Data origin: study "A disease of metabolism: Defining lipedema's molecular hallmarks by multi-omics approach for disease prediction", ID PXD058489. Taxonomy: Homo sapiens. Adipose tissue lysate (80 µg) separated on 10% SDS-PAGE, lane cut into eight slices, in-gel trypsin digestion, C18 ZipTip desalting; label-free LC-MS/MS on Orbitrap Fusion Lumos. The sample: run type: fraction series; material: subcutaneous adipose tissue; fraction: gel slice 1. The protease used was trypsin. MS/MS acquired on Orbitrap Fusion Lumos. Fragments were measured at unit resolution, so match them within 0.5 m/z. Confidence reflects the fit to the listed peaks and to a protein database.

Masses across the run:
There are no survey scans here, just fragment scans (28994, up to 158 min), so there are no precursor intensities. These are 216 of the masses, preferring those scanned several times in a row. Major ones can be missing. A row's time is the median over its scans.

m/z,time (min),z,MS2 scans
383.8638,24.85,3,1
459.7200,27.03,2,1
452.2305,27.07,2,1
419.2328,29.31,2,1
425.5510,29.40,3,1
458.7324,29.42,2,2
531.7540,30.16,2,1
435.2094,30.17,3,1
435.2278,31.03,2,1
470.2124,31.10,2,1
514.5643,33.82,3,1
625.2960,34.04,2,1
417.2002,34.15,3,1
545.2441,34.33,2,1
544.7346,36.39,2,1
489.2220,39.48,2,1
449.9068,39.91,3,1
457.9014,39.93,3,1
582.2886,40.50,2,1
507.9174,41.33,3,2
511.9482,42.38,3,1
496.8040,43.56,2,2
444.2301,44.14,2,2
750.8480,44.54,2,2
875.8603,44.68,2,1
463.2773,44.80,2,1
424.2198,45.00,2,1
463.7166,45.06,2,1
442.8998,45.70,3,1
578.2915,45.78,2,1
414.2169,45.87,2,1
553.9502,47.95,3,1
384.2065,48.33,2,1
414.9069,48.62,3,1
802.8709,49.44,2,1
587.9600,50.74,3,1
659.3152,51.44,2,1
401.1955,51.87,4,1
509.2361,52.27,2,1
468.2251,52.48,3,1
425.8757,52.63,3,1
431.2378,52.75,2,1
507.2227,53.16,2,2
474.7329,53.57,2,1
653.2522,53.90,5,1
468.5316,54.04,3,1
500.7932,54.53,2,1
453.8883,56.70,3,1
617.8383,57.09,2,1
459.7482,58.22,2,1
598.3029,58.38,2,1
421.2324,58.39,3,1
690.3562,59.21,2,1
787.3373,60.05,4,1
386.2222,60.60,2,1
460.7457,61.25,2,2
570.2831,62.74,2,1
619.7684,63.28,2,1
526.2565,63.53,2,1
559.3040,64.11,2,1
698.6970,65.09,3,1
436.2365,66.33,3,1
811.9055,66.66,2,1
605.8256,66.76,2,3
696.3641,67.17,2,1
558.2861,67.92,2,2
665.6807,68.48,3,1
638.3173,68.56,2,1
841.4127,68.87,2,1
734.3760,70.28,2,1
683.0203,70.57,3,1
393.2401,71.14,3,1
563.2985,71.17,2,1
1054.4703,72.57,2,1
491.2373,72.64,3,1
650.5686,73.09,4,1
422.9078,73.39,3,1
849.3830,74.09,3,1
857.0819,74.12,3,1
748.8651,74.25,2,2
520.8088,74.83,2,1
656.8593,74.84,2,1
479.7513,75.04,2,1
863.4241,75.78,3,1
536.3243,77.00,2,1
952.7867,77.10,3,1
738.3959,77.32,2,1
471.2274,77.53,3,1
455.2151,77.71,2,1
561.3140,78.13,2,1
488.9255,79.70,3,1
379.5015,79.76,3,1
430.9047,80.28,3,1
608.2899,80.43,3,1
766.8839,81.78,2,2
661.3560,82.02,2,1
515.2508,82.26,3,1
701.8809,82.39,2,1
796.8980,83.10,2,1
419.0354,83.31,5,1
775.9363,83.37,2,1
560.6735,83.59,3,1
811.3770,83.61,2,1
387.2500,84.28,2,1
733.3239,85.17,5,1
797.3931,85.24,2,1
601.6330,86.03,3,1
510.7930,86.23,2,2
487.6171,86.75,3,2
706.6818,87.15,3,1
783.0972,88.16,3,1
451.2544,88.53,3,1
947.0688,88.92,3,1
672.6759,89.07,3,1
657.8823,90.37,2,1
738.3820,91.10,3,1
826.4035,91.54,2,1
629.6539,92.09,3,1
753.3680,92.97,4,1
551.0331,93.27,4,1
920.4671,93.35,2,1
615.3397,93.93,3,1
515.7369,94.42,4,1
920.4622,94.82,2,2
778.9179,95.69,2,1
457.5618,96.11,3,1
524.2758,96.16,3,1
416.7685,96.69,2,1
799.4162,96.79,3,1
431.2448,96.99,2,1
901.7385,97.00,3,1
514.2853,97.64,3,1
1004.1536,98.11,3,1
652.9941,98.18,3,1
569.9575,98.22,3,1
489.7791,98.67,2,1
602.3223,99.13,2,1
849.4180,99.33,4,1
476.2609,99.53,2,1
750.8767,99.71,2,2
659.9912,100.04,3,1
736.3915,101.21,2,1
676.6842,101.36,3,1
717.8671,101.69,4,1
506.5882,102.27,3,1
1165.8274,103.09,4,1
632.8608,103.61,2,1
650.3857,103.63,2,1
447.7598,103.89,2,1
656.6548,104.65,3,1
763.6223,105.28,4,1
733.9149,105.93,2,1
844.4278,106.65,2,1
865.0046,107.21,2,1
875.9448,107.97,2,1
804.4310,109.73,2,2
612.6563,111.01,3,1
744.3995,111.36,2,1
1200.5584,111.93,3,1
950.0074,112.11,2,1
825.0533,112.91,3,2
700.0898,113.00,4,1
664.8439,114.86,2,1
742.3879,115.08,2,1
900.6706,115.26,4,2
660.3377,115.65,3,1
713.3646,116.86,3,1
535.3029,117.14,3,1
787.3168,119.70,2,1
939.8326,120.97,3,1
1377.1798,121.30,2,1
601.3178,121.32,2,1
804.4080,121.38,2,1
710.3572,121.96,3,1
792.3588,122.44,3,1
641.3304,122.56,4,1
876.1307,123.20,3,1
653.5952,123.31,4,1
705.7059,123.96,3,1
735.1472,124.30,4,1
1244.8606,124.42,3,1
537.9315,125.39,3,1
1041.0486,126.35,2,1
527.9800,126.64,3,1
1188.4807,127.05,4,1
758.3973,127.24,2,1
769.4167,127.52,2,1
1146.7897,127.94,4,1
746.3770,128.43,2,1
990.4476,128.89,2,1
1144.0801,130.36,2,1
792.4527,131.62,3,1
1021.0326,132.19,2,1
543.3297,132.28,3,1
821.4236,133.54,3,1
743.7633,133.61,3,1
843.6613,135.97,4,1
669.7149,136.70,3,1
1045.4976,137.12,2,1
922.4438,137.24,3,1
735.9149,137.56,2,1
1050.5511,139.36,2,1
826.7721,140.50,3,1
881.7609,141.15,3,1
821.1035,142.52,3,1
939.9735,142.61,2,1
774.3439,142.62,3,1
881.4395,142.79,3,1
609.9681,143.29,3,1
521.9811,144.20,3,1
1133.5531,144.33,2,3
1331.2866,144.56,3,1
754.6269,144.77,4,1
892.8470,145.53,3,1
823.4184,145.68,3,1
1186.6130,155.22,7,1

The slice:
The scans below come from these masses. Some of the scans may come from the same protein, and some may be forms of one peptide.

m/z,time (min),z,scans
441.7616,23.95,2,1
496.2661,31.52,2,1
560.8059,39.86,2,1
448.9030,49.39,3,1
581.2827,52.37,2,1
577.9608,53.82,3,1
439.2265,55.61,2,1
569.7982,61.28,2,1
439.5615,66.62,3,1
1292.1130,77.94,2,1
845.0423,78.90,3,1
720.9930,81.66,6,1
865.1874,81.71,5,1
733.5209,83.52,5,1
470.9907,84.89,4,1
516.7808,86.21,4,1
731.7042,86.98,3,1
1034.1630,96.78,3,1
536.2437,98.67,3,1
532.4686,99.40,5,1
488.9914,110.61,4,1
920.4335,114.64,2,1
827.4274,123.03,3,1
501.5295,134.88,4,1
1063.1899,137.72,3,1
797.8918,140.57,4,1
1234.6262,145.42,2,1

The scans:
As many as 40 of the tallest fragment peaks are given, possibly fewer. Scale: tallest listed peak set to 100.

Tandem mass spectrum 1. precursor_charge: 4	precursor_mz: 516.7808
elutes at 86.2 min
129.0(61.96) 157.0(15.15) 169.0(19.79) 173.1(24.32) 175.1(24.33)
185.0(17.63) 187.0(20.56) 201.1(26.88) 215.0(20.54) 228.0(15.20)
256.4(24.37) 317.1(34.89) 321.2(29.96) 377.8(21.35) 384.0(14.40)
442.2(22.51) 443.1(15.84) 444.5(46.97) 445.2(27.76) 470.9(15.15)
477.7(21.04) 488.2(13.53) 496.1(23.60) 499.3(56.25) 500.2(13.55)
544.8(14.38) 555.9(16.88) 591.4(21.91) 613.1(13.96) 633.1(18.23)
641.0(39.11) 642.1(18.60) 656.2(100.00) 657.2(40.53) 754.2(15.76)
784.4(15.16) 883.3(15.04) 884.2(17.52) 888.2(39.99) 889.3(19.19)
Putative peptide: no confident match

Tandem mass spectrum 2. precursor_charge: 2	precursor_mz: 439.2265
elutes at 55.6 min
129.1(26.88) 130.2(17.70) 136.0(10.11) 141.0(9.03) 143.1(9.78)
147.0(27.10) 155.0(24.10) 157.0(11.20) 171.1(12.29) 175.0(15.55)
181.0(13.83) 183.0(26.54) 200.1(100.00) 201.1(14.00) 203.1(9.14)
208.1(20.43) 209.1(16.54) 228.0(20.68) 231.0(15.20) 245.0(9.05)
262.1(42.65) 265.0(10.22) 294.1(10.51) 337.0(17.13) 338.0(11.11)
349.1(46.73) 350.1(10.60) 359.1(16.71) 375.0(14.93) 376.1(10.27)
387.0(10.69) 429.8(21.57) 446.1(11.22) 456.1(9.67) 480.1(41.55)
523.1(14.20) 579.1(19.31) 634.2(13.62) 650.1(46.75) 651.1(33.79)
Putative peptide: NLAVMSDK, probability 99%
Assigned peaks: 147.0 [y1], 200.1 [a2], 228.0 [b2], 245.0 [y2-17], 262.1 [y2], 349.1 [y3], 350.1 [y3 isotope], 480.1 [y4], 579.1 [y5], 650.1 [y6]

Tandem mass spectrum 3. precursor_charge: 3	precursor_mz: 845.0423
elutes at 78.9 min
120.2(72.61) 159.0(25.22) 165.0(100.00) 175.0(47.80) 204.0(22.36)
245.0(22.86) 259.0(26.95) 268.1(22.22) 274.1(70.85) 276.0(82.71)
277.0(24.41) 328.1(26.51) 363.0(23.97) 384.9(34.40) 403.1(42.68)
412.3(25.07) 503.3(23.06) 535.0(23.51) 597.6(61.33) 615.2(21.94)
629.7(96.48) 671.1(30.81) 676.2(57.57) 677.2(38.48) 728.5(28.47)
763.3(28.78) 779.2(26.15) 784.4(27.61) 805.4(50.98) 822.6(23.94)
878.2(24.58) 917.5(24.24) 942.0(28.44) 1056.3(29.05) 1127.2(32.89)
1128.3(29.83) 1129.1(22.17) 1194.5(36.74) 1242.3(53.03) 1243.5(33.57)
Putative peptide: FQSADETGQDLVN[+0.9840]ANHEASDEVR, probability 35% / FQSADETGQDLVNAN[+0.9840]HEASDEVR, probability 5%
Assigned peaks for the first candidate: 175.0 [y1], 259.0 [b2-17], 274.1 [y2], 276.0 [b2], 363.0 [b3], 403.1 [y3], 671.1 [y12(2+)], 676.2 [y6], 779.2 [b7], 805.4 [y7], 878.2 [y16(2+)], 1056.3 [y9], 1127.2 [y10], 1242.3 [y11]

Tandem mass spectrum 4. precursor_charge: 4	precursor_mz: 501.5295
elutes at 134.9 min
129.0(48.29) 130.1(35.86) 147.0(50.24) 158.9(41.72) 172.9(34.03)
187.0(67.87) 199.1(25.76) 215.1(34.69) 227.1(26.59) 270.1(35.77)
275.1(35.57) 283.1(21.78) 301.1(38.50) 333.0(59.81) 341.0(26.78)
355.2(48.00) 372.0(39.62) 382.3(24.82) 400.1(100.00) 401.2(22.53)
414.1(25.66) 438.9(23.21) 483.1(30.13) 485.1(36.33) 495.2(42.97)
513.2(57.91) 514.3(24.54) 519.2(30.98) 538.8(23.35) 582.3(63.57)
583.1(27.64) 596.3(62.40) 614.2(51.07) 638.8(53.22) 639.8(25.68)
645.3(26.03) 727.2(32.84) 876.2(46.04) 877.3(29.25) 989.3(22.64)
Putative peptide: KGDVLTLLSSINKDWWK, probability 99%
Assigned peaks: 129.0 [y1-18], 147.0 [y1], 158.9 [imm(W)], 283.1 [b3-18], 301.1 [b3], 333.0 [y2], 400.1 [b4], 401.2 [b4 isotope], 438.9 [y6(2+)], 495.2 [b5-18 or y7(2+)], 513.2 [b5], 514.3 [b5 isotope], 519.2 [y3], 538.8 [y8(2+)], 582.3 [y9(2+)], 614.2 [b6], 638.8 [y10(2+)], 727.2 [b7], 876.2 [y6], 877.3 [y6 isotope], 989.3 [y7]

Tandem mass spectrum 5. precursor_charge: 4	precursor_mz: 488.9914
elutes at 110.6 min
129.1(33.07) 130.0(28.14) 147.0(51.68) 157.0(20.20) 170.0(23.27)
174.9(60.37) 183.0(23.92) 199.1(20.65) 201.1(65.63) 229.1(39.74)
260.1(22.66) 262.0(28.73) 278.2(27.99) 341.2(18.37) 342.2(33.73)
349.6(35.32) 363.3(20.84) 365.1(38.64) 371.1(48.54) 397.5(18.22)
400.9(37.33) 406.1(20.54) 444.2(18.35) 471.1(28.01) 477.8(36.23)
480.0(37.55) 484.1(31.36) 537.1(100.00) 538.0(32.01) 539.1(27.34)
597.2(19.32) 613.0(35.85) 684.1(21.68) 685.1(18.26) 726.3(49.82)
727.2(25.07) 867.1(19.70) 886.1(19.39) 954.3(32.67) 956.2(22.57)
Putative peptide: KHEAFLLDLN[+0.9840]SFGDSMK, probability 90%
Assigned peaks: 129.1 [y1-18], 147.0 [y1], 183.0 [y3(2+)], 260.1 [y2-18], 278.2 [y2], 365.1 [y3], 444.2 [y8(2+)], 477.8 [b8(2+)], 480.0 [y4], 537.1 [y5], 538.0 [y5 isotope], 613.0 [b5], 684.1 [y6], 726.3 [b6], 727.2 [b6 isotope], 886.1 [y8], 954.3 [b8]

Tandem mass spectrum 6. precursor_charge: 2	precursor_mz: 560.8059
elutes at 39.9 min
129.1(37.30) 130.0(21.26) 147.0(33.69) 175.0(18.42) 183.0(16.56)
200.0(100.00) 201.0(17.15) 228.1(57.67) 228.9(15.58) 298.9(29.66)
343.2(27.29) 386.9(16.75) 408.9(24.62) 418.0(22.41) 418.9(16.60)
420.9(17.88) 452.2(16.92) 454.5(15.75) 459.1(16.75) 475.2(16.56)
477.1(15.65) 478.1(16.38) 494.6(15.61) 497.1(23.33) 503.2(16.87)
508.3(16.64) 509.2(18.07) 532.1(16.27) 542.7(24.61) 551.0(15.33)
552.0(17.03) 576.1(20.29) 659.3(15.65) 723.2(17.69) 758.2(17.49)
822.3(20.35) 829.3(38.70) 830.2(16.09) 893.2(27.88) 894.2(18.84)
Relative to scan 2, the neutral mass is about 243.16 Da heavier. Recurring here: that scan's b2 and y1. Moved by the same mass: that scan's y4 to 723.2 (y6 here), y5 to 822.3 (y7 here), y6 to 893.2 (y8 here).
Putative peptide: NLAVM[+15.9949]SDKVK, probability 99%
Assigned peaks: 129.1 [y1-18], 147.0 [y1], 200.0 [a2], 228.1 [b2], 298.9 [b3], 576.1 [y5], 723.2 [y6], 822.3 [y7], 893.2 [y8], 894.2 [y8 isotope]

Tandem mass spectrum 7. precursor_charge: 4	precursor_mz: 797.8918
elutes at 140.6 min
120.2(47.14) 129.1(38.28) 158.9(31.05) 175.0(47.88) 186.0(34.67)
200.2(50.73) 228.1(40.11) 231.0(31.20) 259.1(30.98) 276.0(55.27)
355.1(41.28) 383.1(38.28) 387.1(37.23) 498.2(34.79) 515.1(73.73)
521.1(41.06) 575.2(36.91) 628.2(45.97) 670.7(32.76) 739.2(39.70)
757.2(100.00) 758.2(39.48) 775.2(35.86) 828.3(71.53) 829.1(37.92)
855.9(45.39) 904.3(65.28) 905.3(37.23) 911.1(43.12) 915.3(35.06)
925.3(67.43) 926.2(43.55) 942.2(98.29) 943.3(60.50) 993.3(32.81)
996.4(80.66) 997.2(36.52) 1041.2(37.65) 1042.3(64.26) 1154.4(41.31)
Putative peptide: RQN[+0.9840]DLEANVQFQQYLADLHEAETWIR, probability 70% / RQ[+0.9840]NDLEANVQFQQYLADLHEAETWIR, probability 25%
Assigned peaks for the first candidate: 158.9 [imm(W)], 175.0 [y1], 515.1 [b4], 521.1 [b9(2+) or y8(2+)], 575.2 [y4], 628.2 [b5], 670.7 [y11(2+)], 739.2 [b6-18], 757.2 [b6], 758.2 [b6 isotope], 775.2 [y6], 828.3 [b7], 829.1 [b7 isotope], 904.3 [y7], 905.3 [y7 isotope], 925.3 [b15(2+) or b8-17], 942.2 [b8], 943.3 [b8 isotope], 1154.4 [y9]

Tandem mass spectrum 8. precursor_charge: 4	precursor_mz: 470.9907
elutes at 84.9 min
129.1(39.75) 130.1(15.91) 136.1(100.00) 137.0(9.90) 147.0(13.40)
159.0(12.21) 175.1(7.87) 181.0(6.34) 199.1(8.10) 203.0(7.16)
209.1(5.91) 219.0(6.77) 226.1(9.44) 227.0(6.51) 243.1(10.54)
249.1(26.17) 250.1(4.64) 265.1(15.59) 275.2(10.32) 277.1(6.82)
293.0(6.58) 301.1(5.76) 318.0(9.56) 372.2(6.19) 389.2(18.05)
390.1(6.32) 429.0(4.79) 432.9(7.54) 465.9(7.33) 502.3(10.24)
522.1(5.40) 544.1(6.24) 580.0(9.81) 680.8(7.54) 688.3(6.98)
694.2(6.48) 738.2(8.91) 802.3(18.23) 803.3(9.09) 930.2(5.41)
Putative peptide: LYEDSDDLKNWINKK, probability 99%
Assigned peaks: 129.1 [y1-18], 136.1 [imm(Y)], 147.0 [y1], 159.0 [imm(W)], 249.1 [a2], 275.2 [y2], 277.1 [b2], 372.2 [y3-17], 389.2 [y3], 390.1 [y3 isotope], 465.9 [y7(2+)], 502.3 [y4], 580.0 [y9(2+)], 680.8 [y11(2+)], 688.3 [y5], 802.3 [y6], 803.3 [y6 isotope]

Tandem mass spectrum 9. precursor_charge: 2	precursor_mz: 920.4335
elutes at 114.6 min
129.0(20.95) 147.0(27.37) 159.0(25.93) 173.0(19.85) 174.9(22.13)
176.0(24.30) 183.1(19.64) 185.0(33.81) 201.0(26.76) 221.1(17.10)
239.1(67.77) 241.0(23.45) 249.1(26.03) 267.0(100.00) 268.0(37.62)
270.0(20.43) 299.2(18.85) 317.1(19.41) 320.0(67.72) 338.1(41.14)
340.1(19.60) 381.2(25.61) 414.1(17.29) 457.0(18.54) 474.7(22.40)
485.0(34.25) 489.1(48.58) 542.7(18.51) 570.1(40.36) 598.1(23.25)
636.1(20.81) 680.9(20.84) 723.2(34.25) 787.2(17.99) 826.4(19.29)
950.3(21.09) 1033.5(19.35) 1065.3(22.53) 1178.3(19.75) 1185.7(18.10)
Putative peptide: HEAFLLDLNSFGDSM[+15.9949]K, probability 99%
Assigned peaks: 129.0 [y1-18], 147.0 [y1], 239.1 [a2], 249.1 [b2-18], 267.0 [b2], 320.0 [b3-18], 338.1 [b3], 381.2 [y3], 457.0 [a4], 485.0 [b4], 598.1 [b5], 787.2 [y7], 826.4 [b7]

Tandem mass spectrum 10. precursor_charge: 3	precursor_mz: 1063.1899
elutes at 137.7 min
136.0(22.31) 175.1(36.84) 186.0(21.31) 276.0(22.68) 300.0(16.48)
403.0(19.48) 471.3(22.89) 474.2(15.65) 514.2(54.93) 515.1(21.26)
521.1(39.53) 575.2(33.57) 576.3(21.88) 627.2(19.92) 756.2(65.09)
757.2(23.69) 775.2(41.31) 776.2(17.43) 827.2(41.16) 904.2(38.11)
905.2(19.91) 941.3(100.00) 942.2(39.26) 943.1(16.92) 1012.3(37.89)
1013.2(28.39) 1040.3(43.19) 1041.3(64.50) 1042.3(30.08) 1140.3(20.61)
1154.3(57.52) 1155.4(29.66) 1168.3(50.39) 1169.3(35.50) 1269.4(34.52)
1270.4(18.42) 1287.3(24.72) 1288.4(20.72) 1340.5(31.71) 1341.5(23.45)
Putative peptide: RQNDLEANVQFQQYLADLHEAETWIR, probability 99%
Assigned peaks: 136.0 [imm(Y)], 175.1 [y1], 471.3 [b8(2+)], 474.2 [y3], 514.2 [b4], 515.1 [b4 isotope], 521.1 [y8(2+) or b9(2+)], 575.2 [y4], 627.2 [b5], 756.2 [b6], 775.2 [y6], 776.2 [y6 isotope], 827.2 [b7], 904.2 [y7], 905.2 [y7 isotope], 941.3 [b8], 942.2 [b8 isotope], 1012.3 [a9], 1040.3 [b9], 1041.3 [y8], 1042.3 [y8 isotope], 1154.3 [y9], 1155.4 [y9 isotope], 1168.3 [b10], 1169.3 [b10 isotope], 1269.4 [y10], 1270.4 [y10 isotope], 1340.5 [y11], 1341.5 [y11 isotope]

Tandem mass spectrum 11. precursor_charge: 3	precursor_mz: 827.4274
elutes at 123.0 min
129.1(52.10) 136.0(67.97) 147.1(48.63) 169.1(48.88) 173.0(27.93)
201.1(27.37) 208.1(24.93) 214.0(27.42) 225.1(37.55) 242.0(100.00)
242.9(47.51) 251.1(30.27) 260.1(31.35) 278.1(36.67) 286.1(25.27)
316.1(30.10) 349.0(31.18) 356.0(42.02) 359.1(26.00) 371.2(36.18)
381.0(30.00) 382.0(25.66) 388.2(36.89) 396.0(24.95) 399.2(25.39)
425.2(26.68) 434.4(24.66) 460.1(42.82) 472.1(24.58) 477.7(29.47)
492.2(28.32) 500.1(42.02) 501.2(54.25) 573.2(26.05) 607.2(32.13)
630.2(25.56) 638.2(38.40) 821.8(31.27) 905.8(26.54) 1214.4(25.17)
Putative peptide: IQNYAPAFTM[+15.9949]LGYLNEHLQLK, probability 90%
Assigned peaks: 129.1 [y1-18], 136.0 [imm(Y)], 147.1 [y1], 214.0 [a2], 242.0 [b2], 251.1 [y4(2+)], 260.1 [y2], 356.0 [b3], 388.2 [y3], 492.2 [y12(3+)], 501.2 [y4], 573.2 [b5-17], 638.2 [y5], 1214.4 [y10]

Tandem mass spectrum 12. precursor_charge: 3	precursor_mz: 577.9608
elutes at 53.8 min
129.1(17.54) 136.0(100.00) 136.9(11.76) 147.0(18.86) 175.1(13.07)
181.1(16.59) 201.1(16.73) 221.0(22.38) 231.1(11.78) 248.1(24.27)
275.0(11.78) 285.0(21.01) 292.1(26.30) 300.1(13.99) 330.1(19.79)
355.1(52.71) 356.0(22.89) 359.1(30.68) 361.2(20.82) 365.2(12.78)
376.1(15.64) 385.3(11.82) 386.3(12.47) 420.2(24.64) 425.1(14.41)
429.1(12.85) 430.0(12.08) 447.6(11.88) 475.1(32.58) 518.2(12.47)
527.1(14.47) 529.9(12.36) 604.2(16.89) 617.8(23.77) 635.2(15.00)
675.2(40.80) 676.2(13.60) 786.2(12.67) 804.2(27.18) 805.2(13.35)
Putative peptide: YQK[+43.0058]HQSLEAEVQTK, probability 85%
Assigned peaks: 136.0 [imm(Y)], 147.0 [y1], 231.1 [y2-17], 248.1 [y2], 275.0 [b2-17], 292.1 [b2], 359.1 [y3-17], 376.1 [y3], 475.1 [y4], 604.2 [y5], 635.2 [y11(2+)], 675.2 [y6], 676.2 [y6 isotope], 804.2 [y7], 805.2 [y7 isotope]

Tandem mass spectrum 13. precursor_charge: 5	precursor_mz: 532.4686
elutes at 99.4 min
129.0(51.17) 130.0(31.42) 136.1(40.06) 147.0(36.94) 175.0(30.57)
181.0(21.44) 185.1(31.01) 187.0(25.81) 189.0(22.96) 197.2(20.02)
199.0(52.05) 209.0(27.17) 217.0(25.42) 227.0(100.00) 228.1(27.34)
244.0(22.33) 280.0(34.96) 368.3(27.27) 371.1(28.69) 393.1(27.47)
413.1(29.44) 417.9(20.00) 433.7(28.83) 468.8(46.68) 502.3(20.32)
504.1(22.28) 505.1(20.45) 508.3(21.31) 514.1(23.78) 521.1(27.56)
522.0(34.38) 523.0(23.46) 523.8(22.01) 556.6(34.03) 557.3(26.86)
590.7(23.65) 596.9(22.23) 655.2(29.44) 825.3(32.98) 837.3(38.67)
Putative peptide: EPVLTSEDYGKDLVASEGLFHSHK, probability 90%
Assigned peaks: 129.0 [y1-18], 136.1 [imm(Y)], 147.0 [y1], 199.0 [a2], 209.0 [b2-18], 227.0 [b2], 371.1 [y3], 413.1 [y7(2+)], 508.3 [y4], 556.6 [y10(2+)], 655.2 [y5], 825.3 [y7]

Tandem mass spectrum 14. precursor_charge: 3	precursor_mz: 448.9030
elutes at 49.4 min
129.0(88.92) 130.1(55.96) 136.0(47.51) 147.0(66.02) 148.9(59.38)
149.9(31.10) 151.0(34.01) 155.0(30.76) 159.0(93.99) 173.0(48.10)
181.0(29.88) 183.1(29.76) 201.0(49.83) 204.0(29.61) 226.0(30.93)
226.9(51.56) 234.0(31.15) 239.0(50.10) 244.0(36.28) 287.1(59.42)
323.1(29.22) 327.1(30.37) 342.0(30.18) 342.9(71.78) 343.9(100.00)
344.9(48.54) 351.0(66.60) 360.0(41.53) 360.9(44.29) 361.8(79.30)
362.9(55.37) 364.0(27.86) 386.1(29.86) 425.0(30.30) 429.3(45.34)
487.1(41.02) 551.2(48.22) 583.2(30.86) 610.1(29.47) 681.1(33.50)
Putative peptide: SVTHANALTVM[+15.9949]GK, probability 80%
Assigned peaks: 147.0 [y1], 159.0 [a2], 204.0 [y2], 351.0 [y3], 425.0 [b4 or y8(2+)], 551.2 [y5], 610.1 [b6], 681.1 [b7]

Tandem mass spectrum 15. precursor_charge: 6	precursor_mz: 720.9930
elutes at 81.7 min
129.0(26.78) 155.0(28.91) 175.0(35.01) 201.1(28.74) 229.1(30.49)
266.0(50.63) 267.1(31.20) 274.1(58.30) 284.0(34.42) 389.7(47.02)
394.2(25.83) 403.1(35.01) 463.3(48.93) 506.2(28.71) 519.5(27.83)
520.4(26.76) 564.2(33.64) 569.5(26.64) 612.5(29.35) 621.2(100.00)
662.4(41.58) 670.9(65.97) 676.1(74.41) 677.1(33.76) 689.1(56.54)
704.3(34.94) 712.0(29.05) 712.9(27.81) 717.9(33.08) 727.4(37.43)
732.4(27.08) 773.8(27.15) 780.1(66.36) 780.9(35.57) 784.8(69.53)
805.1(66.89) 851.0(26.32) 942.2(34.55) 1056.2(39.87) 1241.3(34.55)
Putative peptide: HQQHKHEIDSYDDRFQSADETGQDLVNANHEASDEVR, probability 99%
Assigned peaks: 175.0 [y1], 266.0 [b2 or b4(2+)], 274.1 [y2], 394.2 [b3], 403.1 [y3], 463.3 [b7(2+)], 519.5 [b8(2+)], 564.2 [y10(2+)], 621.2 [y11(2+) or b10(2+)], 676.1 [y6], 677.1 [y6 isotope], 717.9 [precursor-18(6+)], 727.4 [y13(2+)], 780.1 [b19(3+)], 784.8 [y14(2+)], 805.1 [y7], 942.2 [y8], 1056.2 [y9], 1241.3 [y11]

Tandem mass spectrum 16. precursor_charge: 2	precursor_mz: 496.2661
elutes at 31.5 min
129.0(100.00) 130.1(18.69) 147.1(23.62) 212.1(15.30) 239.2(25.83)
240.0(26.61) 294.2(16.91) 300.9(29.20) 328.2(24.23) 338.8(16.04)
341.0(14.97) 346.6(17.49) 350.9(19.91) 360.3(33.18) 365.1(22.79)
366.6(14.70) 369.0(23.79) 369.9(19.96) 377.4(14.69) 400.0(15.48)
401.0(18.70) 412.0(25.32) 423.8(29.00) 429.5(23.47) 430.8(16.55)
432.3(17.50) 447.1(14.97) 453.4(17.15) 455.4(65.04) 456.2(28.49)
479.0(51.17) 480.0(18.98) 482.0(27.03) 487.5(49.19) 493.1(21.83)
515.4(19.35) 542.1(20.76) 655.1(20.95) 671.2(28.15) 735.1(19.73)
Putative peptide: QKEIQAM[+15.9949]K, probability 99%
Assigned peaks: 129.0 [y1-18], 147.1 [y1], 239.2 [b2-18], 240.0 [b2-17], 294.2 [y2], 365.1 [y3], 369.0 [b3-17], 432.3 [y7(2+)], 487.5 [precursor-18(2+)], 493.1 [y4], 735.1 [y6]

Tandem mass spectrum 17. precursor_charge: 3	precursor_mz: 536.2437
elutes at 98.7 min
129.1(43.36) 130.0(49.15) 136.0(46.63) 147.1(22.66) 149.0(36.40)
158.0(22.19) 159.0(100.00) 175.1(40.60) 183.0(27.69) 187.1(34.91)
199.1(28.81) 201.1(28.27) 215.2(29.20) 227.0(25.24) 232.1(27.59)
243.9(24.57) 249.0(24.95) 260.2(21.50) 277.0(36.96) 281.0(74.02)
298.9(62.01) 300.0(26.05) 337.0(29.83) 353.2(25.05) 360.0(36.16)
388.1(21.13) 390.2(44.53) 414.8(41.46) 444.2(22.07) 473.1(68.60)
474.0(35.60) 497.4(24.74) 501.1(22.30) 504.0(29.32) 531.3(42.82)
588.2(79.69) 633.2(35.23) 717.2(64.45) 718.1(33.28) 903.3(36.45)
Putative peptide: M[+15.9949]ELNEAWEDLQGR, probability 99%
Assigned peaks: 158.0 [y1-17], 159.0 [imm(W)], 175.1 [y1], 232.1 [y2], 249.0 [a2], 277.0 [b2], 360.0 [y3], 390.2 [b3], 473.1 [y4], 501.1 [b8-18(2+)], 504.0 [b4], 588.2 [y5], 633.2 [b5], 717.2 [y6], 718.1 [y6 isotope], 903.3 [y7]

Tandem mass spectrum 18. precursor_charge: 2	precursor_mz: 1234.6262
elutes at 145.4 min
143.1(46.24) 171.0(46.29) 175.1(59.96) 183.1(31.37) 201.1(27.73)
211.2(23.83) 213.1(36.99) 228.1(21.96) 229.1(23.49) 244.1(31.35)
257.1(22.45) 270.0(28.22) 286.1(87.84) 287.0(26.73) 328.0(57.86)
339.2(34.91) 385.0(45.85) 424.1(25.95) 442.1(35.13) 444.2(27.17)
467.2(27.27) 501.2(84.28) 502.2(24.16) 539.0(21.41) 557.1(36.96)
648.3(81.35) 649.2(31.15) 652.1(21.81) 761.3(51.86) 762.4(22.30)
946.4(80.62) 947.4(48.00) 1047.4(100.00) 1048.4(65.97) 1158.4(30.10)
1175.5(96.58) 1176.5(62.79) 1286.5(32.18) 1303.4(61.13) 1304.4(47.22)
Putative peptide: GLDLN[+0.9840]GGPDDPLQQTGQLFGGLVR, probability 40%
Assigned peaks: 143.1 [a2], 171.0 [b2], 175.1 [y1], 257.1 [y2-17], 286.1 [b3], 444.2 [y4], 501.2 [y5], 502.2 [y5 isotope], 648.3 [y6], 649.2 [y6 isotope], 652.1 [y12(2+)], 761.3 [y7], 762.4 [y7 isotope], 946.4 [y9], 947.4 [y9 isotope], 1047.4 [y10], 1048.4 [y10 isotope], 1175.5 [y11], 1176.5 [y11 isotope], 1303.4 [y12], 1304.4 [y12 isotope]

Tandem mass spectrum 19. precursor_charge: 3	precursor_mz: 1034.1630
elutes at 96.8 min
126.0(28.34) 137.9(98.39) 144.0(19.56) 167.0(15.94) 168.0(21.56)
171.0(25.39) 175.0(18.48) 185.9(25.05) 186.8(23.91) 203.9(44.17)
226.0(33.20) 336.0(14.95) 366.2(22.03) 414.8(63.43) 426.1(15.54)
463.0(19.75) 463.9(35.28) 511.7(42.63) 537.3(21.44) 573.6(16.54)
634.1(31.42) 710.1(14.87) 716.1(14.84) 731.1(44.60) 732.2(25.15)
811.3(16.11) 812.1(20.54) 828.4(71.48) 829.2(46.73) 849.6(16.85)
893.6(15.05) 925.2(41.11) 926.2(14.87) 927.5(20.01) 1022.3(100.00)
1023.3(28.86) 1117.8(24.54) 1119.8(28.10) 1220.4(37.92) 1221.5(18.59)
Putative peptide: GSVADYGNLM[+15.9949]ENQDLLGSPTPPPPPPHQR, probability 90%
Assigned peaks: 175.0 [y1], 366.2 [y6(2+)], 414.8 [y7(2+)], 463.0 [y8(2+)], 511.7 [y9(2+)], 634.1 [y5], 731.1 [y6], 732.2 [y6 isotope], 811.3 [y7-17], 812.1 [b15(2+)], 828.4 [y7], 829.2 [y7 isotope], 925.2 [y8], 926.2 [y8 isotope], 1022.3 [y9], 1023.3 [y9 isotope], 1220.4 [y11], 1221.5 [y11 isotope]

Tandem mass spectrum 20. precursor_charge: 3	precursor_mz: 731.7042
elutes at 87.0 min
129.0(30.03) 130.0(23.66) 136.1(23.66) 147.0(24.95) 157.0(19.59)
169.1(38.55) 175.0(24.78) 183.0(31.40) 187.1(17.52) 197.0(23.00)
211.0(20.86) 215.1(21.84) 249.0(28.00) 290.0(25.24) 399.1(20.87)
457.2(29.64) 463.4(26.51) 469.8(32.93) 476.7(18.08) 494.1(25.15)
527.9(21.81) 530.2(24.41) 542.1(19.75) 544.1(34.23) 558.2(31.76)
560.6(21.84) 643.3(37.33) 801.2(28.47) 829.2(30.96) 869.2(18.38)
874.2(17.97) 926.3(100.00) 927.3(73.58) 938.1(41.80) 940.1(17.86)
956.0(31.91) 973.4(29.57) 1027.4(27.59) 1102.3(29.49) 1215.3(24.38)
Putative peptide: M[+15.9949]GSHEPTISPLTPVSVSPANR, probability 99%
Assigned peaks: 157.0 [y1-18], 175.0 [y1], 215.1 [b4(2+)], 457.2 [y4], 530.2 [a5], 544.1 [y5], 558.2 [b5], 643.3 [y6], 829.2 [y8], 869.2 [b8], 926.3 [y9], 927.3 [y9 isotope], 956.0 [b9], 1027.4 [y10]

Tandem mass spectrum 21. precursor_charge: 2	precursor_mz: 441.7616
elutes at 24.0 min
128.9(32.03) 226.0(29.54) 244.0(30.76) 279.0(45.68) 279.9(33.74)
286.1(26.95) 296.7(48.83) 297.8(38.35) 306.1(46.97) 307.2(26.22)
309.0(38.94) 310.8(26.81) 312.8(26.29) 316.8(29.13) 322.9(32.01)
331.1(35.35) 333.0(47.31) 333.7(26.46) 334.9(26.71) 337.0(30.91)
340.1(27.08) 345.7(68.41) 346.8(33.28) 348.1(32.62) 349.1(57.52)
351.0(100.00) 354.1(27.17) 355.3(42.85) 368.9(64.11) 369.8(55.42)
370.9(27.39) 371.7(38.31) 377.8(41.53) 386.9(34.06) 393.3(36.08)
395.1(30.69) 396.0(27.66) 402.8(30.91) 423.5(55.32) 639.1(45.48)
Putative peptide: AGPEKRPK, probability 95%
Assigned peaks: 128.9 [b2], 226.0 [b3], 244.0 [y2], 377.8 [y6(2+)], 639.1 [b6]

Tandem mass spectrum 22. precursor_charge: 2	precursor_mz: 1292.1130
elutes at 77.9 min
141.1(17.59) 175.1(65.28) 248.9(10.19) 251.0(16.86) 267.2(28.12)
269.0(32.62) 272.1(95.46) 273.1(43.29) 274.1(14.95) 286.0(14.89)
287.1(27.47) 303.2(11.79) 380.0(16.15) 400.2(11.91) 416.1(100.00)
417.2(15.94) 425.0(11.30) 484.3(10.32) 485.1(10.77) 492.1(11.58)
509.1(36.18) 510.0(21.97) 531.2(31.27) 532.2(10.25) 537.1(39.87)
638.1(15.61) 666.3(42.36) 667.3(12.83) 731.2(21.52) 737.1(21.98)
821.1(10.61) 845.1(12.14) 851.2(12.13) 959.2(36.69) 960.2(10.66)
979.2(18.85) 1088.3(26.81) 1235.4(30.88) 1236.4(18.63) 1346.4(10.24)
Putative peptide: GTQLHEANQQLQFENNAEDLQR, probability 99%
Assigned peaks: 141.1 [b2-18], 175.1 [y1], 269.0 [b3-18], 286.0 [y2-17], 287.1 [b3], 303.2 [y2], 400.2 [b4], 416.1 [y3], 417.2 [y3 isotope], 509.1 [a5], 531.2 [y4], 532.2 [y4 isotope], 537.1 [b5], 638.1 [a6], 666.3 [b6], 667.3 [b6 isotope], 731.2 [y6], 737.1 [b7], 845.1 [y7], 851.2 [b8], 959.2 [y8], 960.2 [y8 isotope], 979.2 [b9], 1088.3 [y9], 1235.4 [y10], 1236.4 [y10 isotope], 1346.4 [y11-17]

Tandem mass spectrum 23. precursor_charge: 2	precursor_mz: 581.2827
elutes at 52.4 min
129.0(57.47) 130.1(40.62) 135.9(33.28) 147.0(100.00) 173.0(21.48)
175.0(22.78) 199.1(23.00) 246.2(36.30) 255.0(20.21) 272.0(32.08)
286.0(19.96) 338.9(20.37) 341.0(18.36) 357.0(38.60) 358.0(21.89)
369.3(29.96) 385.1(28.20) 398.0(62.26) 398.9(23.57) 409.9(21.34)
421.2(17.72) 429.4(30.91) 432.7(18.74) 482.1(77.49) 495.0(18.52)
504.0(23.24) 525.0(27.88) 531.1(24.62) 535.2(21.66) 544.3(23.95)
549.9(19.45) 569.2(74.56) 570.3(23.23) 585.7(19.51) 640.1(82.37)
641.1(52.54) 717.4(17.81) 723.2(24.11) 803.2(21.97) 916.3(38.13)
Putative peptide: ESSAM[+15.9949]ASPLPR, probability 99%
Assigned peaks: 175.0 [y1], 199.1 [b2-18], 255.0 [y2-17], 272.0 [y2], 286.0 [b3-18], 357.0 [b4-18], 385.1 [y3], 482.1 [y4], 504.0 [b5-18], 569.2 [y5], 570.3 [y5 isotope], 640.1 [y6]

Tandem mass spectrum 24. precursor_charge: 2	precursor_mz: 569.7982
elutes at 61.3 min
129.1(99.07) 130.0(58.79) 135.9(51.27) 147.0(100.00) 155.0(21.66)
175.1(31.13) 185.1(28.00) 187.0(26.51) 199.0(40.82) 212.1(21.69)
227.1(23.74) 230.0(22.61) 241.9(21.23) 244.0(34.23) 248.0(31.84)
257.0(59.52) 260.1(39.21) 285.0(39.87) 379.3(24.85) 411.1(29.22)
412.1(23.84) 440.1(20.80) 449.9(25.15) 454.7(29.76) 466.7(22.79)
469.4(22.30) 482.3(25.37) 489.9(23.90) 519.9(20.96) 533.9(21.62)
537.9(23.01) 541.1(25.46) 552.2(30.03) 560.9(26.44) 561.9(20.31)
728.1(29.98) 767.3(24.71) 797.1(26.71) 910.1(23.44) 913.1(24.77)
Putative peptide: HFSATLAYTK, probability 99%
Assigned peaks: 129.1 [y1-18], 135.9 [imm(Y)], 147.0 [y1], 230.0 [y2-18], 248.0 [y2], 257.0 [a2], 285.0 [b2], 411.1 [y3], 482.3 [y4], 560.9 [precursor-18(2+)], 728.1 [b7], 767.3 [y7]

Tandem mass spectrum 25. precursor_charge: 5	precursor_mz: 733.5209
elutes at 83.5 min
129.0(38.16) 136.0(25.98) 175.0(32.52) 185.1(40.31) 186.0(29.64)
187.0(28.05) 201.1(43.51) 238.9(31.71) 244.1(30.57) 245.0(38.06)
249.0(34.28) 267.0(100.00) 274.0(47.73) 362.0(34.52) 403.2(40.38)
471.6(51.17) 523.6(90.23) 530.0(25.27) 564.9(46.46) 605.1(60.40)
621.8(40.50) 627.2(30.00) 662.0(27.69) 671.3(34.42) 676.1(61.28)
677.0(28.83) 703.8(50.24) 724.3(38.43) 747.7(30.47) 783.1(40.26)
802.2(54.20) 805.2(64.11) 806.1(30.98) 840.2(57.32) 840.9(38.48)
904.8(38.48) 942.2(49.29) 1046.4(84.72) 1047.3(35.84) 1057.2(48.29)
Against scan 15, the neutral mass is about 657.35 Da lighter. Shared peaks include scan 15's y1, y2, y3, y6, y7 and y8.
Putative peptide: HEIDSYDDRFQSADETGQDLVNAN[+0.9840]HEASDEVR, probability 90% / HEIDSYDDRFQSADETGQDLVN[+0.9840]ANHEASDEVR, probability 5%
Assigned peaks for the first candidate: 136.0 [imm(Y)], 175.0 [y1], 238.9 [a2], 267.0 [b2], 274.0 [y2], 403.2 [y3], 605.1 [y5], 621.8 [y11(2+)], 662.0 [y18(3+) or y12-18(2+)], 671.3 [y12(2+)], 676.1 [y6], 677.0 [y6 isotope], 703.8 [b11(2+)], 724.3 [y20(3+)], 805.2 [y7], 806.1 [y7 isotope], 904.8 [b15(2+)], 942.2 [y8], 1057.2 [y9]

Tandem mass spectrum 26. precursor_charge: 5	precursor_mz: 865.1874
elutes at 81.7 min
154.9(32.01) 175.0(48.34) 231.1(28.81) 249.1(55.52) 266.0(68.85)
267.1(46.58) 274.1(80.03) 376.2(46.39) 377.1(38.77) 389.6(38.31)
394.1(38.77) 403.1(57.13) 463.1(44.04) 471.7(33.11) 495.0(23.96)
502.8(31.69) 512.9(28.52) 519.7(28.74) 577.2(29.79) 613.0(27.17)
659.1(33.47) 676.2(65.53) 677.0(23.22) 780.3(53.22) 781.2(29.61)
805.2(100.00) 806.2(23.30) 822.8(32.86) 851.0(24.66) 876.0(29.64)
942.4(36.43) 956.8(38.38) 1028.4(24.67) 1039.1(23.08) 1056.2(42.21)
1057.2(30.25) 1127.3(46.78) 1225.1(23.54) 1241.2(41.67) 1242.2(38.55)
Putative peptide: HQQHKHEIDSYDDRFQSADETGQDLVN[+0.9840]ANHEASDEVR, probability 30% / HQQHKHEIDSYDDRFQSADETGQDLVNAN[+0.9840]HEASDEVR, probability 30% / HQQHKHEIDSYDDR[+0.9840]FQSADETGQDLVNANHEASDEVR, probability 20% / HQQHKHEIDSYDDRFQSADETGQDLVNANHEASDEVR via the M+1 peak, probability 5%
Assigned peaks for the first candidate: 175.0 [y1], 266.0 [b2], 274.1 [y2], 394.1 [b3], 403.1 [y3], 463.1 [b7(2+)], 471.7 [y8(2+)], 512.9 [b4-18], 519.7 [b8(2+)], 577.2 [b9(2+)], 659.1 [b5], 676.2 [y6], 677.0 [y6 isotope], 780.3 [b19(3+)], 805.2 [y7], 806.2 [y7 isotope], 876.0 [b22(3+)], 942.4 [y8], 956.8 [b24(3+)], 1028.4 [y27(3+)], 1056.2 [y9], 1057.2 [y9 isotope], 1127.3 [y10], 1225.1 [b20-18(2+)]

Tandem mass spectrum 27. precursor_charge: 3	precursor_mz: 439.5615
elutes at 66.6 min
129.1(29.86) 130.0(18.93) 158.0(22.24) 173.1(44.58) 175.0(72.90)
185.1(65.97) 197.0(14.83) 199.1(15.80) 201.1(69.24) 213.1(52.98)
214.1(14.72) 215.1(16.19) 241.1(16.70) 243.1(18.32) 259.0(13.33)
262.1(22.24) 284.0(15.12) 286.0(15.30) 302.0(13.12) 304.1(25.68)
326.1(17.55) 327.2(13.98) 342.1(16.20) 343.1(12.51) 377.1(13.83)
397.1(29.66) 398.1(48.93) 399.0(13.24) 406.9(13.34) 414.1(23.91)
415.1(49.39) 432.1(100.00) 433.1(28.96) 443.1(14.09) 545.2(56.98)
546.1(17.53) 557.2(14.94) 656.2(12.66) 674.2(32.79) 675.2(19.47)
Putative peptide: VLETAEEIQER, probability 99%
Assigned peaks: 158.0 [y1-17], 175.0 [y1], 185.1 [a2], 213.1 [b2], 304.1 [y2], 342.1 [b3], 414.1 [y3-18], 415.1 [y3-17 or a4], 432.1 [y3], 433.1 [y3 isotope], 443.1 [b4 or b8(2+)], 545.2 [y4], 546.1 [y4 isotope], 674.2 [y5]

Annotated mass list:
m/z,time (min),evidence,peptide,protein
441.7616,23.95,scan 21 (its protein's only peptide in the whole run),AGPEKRPK,PAK4 (rests on one peptide)
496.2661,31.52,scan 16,QKEIQAM[+15.9949]K,SPTA1
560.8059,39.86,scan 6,NLAVM[+15.9949]SDKVK,SPTA1
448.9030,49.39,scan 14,SVTHANALTVM[+15.9949]GK (uncertain),"SLC4A1, if the peptide is right"
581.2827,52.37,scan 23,ESSAM[+15.9949]ASPLPR,TNKS1BP1
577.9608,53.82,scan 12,YQK[+43.0058]HQSLEAEVQTK,SPTA1
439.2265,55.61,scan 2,NLAVMSDK,SPTA1
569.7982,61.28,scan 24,HFSATLAYTK,DOCK1
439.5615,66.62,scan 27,VLETAEEIQER,SPTA1
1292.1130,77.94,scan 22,GTQLHEANQQLQFENNAEDLQR,SPTA1
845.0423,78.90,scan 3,FQSADETGQDLVN[+0.9840]ANHEASDEVR (only a guess),"SPTA1, if the peptide is right"
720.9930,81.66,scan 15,HQQHKHEIDSYDDRFQSADETGQDLVNANHEASDEVR,SPTA1
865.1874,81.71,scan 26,HQQHKHEIDSYDDRFQSADETGQDLVN[+0.9840]ANHEASDEVR (modification uncertain),SPTA1
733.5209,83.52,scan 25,HEIDSYDDRFQSADETGQDLVNAN[+0.9840]HEASDEVR (site uncertain),SPTA1
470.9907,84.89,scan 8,LYEDSDDLKNWINKK,SPTA1
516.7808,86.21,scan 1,unassigned,-
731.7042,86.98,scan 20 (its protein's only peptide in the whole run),M[+15.9949]GSHEPTISPLTPVSVSPANR,AQP7 (rests on one peptide)
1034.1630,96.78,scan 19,GSVADYGNLM[+15.9949]ENQDLLGSPTPPPPPPHQR,DOCK1
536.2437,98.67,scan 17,M[+15.9949]ELNEAWEDLQGR,SPTA1
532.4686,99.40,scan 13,EPVLTSEDYGKDLVASEGLFHSHK,SPTA1
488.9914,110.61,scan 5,KHEAFLLDLN[+0.9840]SFGDSMK,SPTA1
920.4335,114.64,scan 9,HEAFLLDLNSFGDSM[+15.9949]K,SPTA1
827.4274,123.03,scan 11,IQNYAPAFTM[+15.9949]LGYLNEHLQLK,SKIC3
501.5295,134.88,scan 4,KGDVLTLLSSINKDWWK,SPTA1
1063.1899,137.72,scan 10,RQNDLEANVQFQQYLADLHEAETWIR,SPTA1
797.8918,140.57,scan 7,RQN[+0.9840]DLEANVQFQQYLADLHEAETWIR (site uncertain),SPTA1
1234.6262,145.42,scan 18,GLDLN[+0.9840]GGPDDPLQQTGQLFGGLVR (only a guess),"SLC4A1, if the peptide is right"

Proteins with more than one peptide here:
- Scans 2, 4, 5, 6, 7, 8, 9, 10, 12, 13, 15, 16, 17, 22, 25, 26 and 27: 15 peptides of Spectrin alpha chain, erythrocytic 1 (SPTA1, P02549). These scans cover residues 17-27, 91-104, 284-307, 312-321, 412-448, 587-601, 680-701, 891-916, 940-956, 1000-1016, 1265-1277 and 2203-2210 of its 2419 residues. Scan 3 may belong here too.
- Scans 19 and 24: 2 peptides of Dedicator of cytokinesis protein 1 (DOCK1, Q14185). These scans cover residues 705-714 and 1806-1834 of its 1865 residues.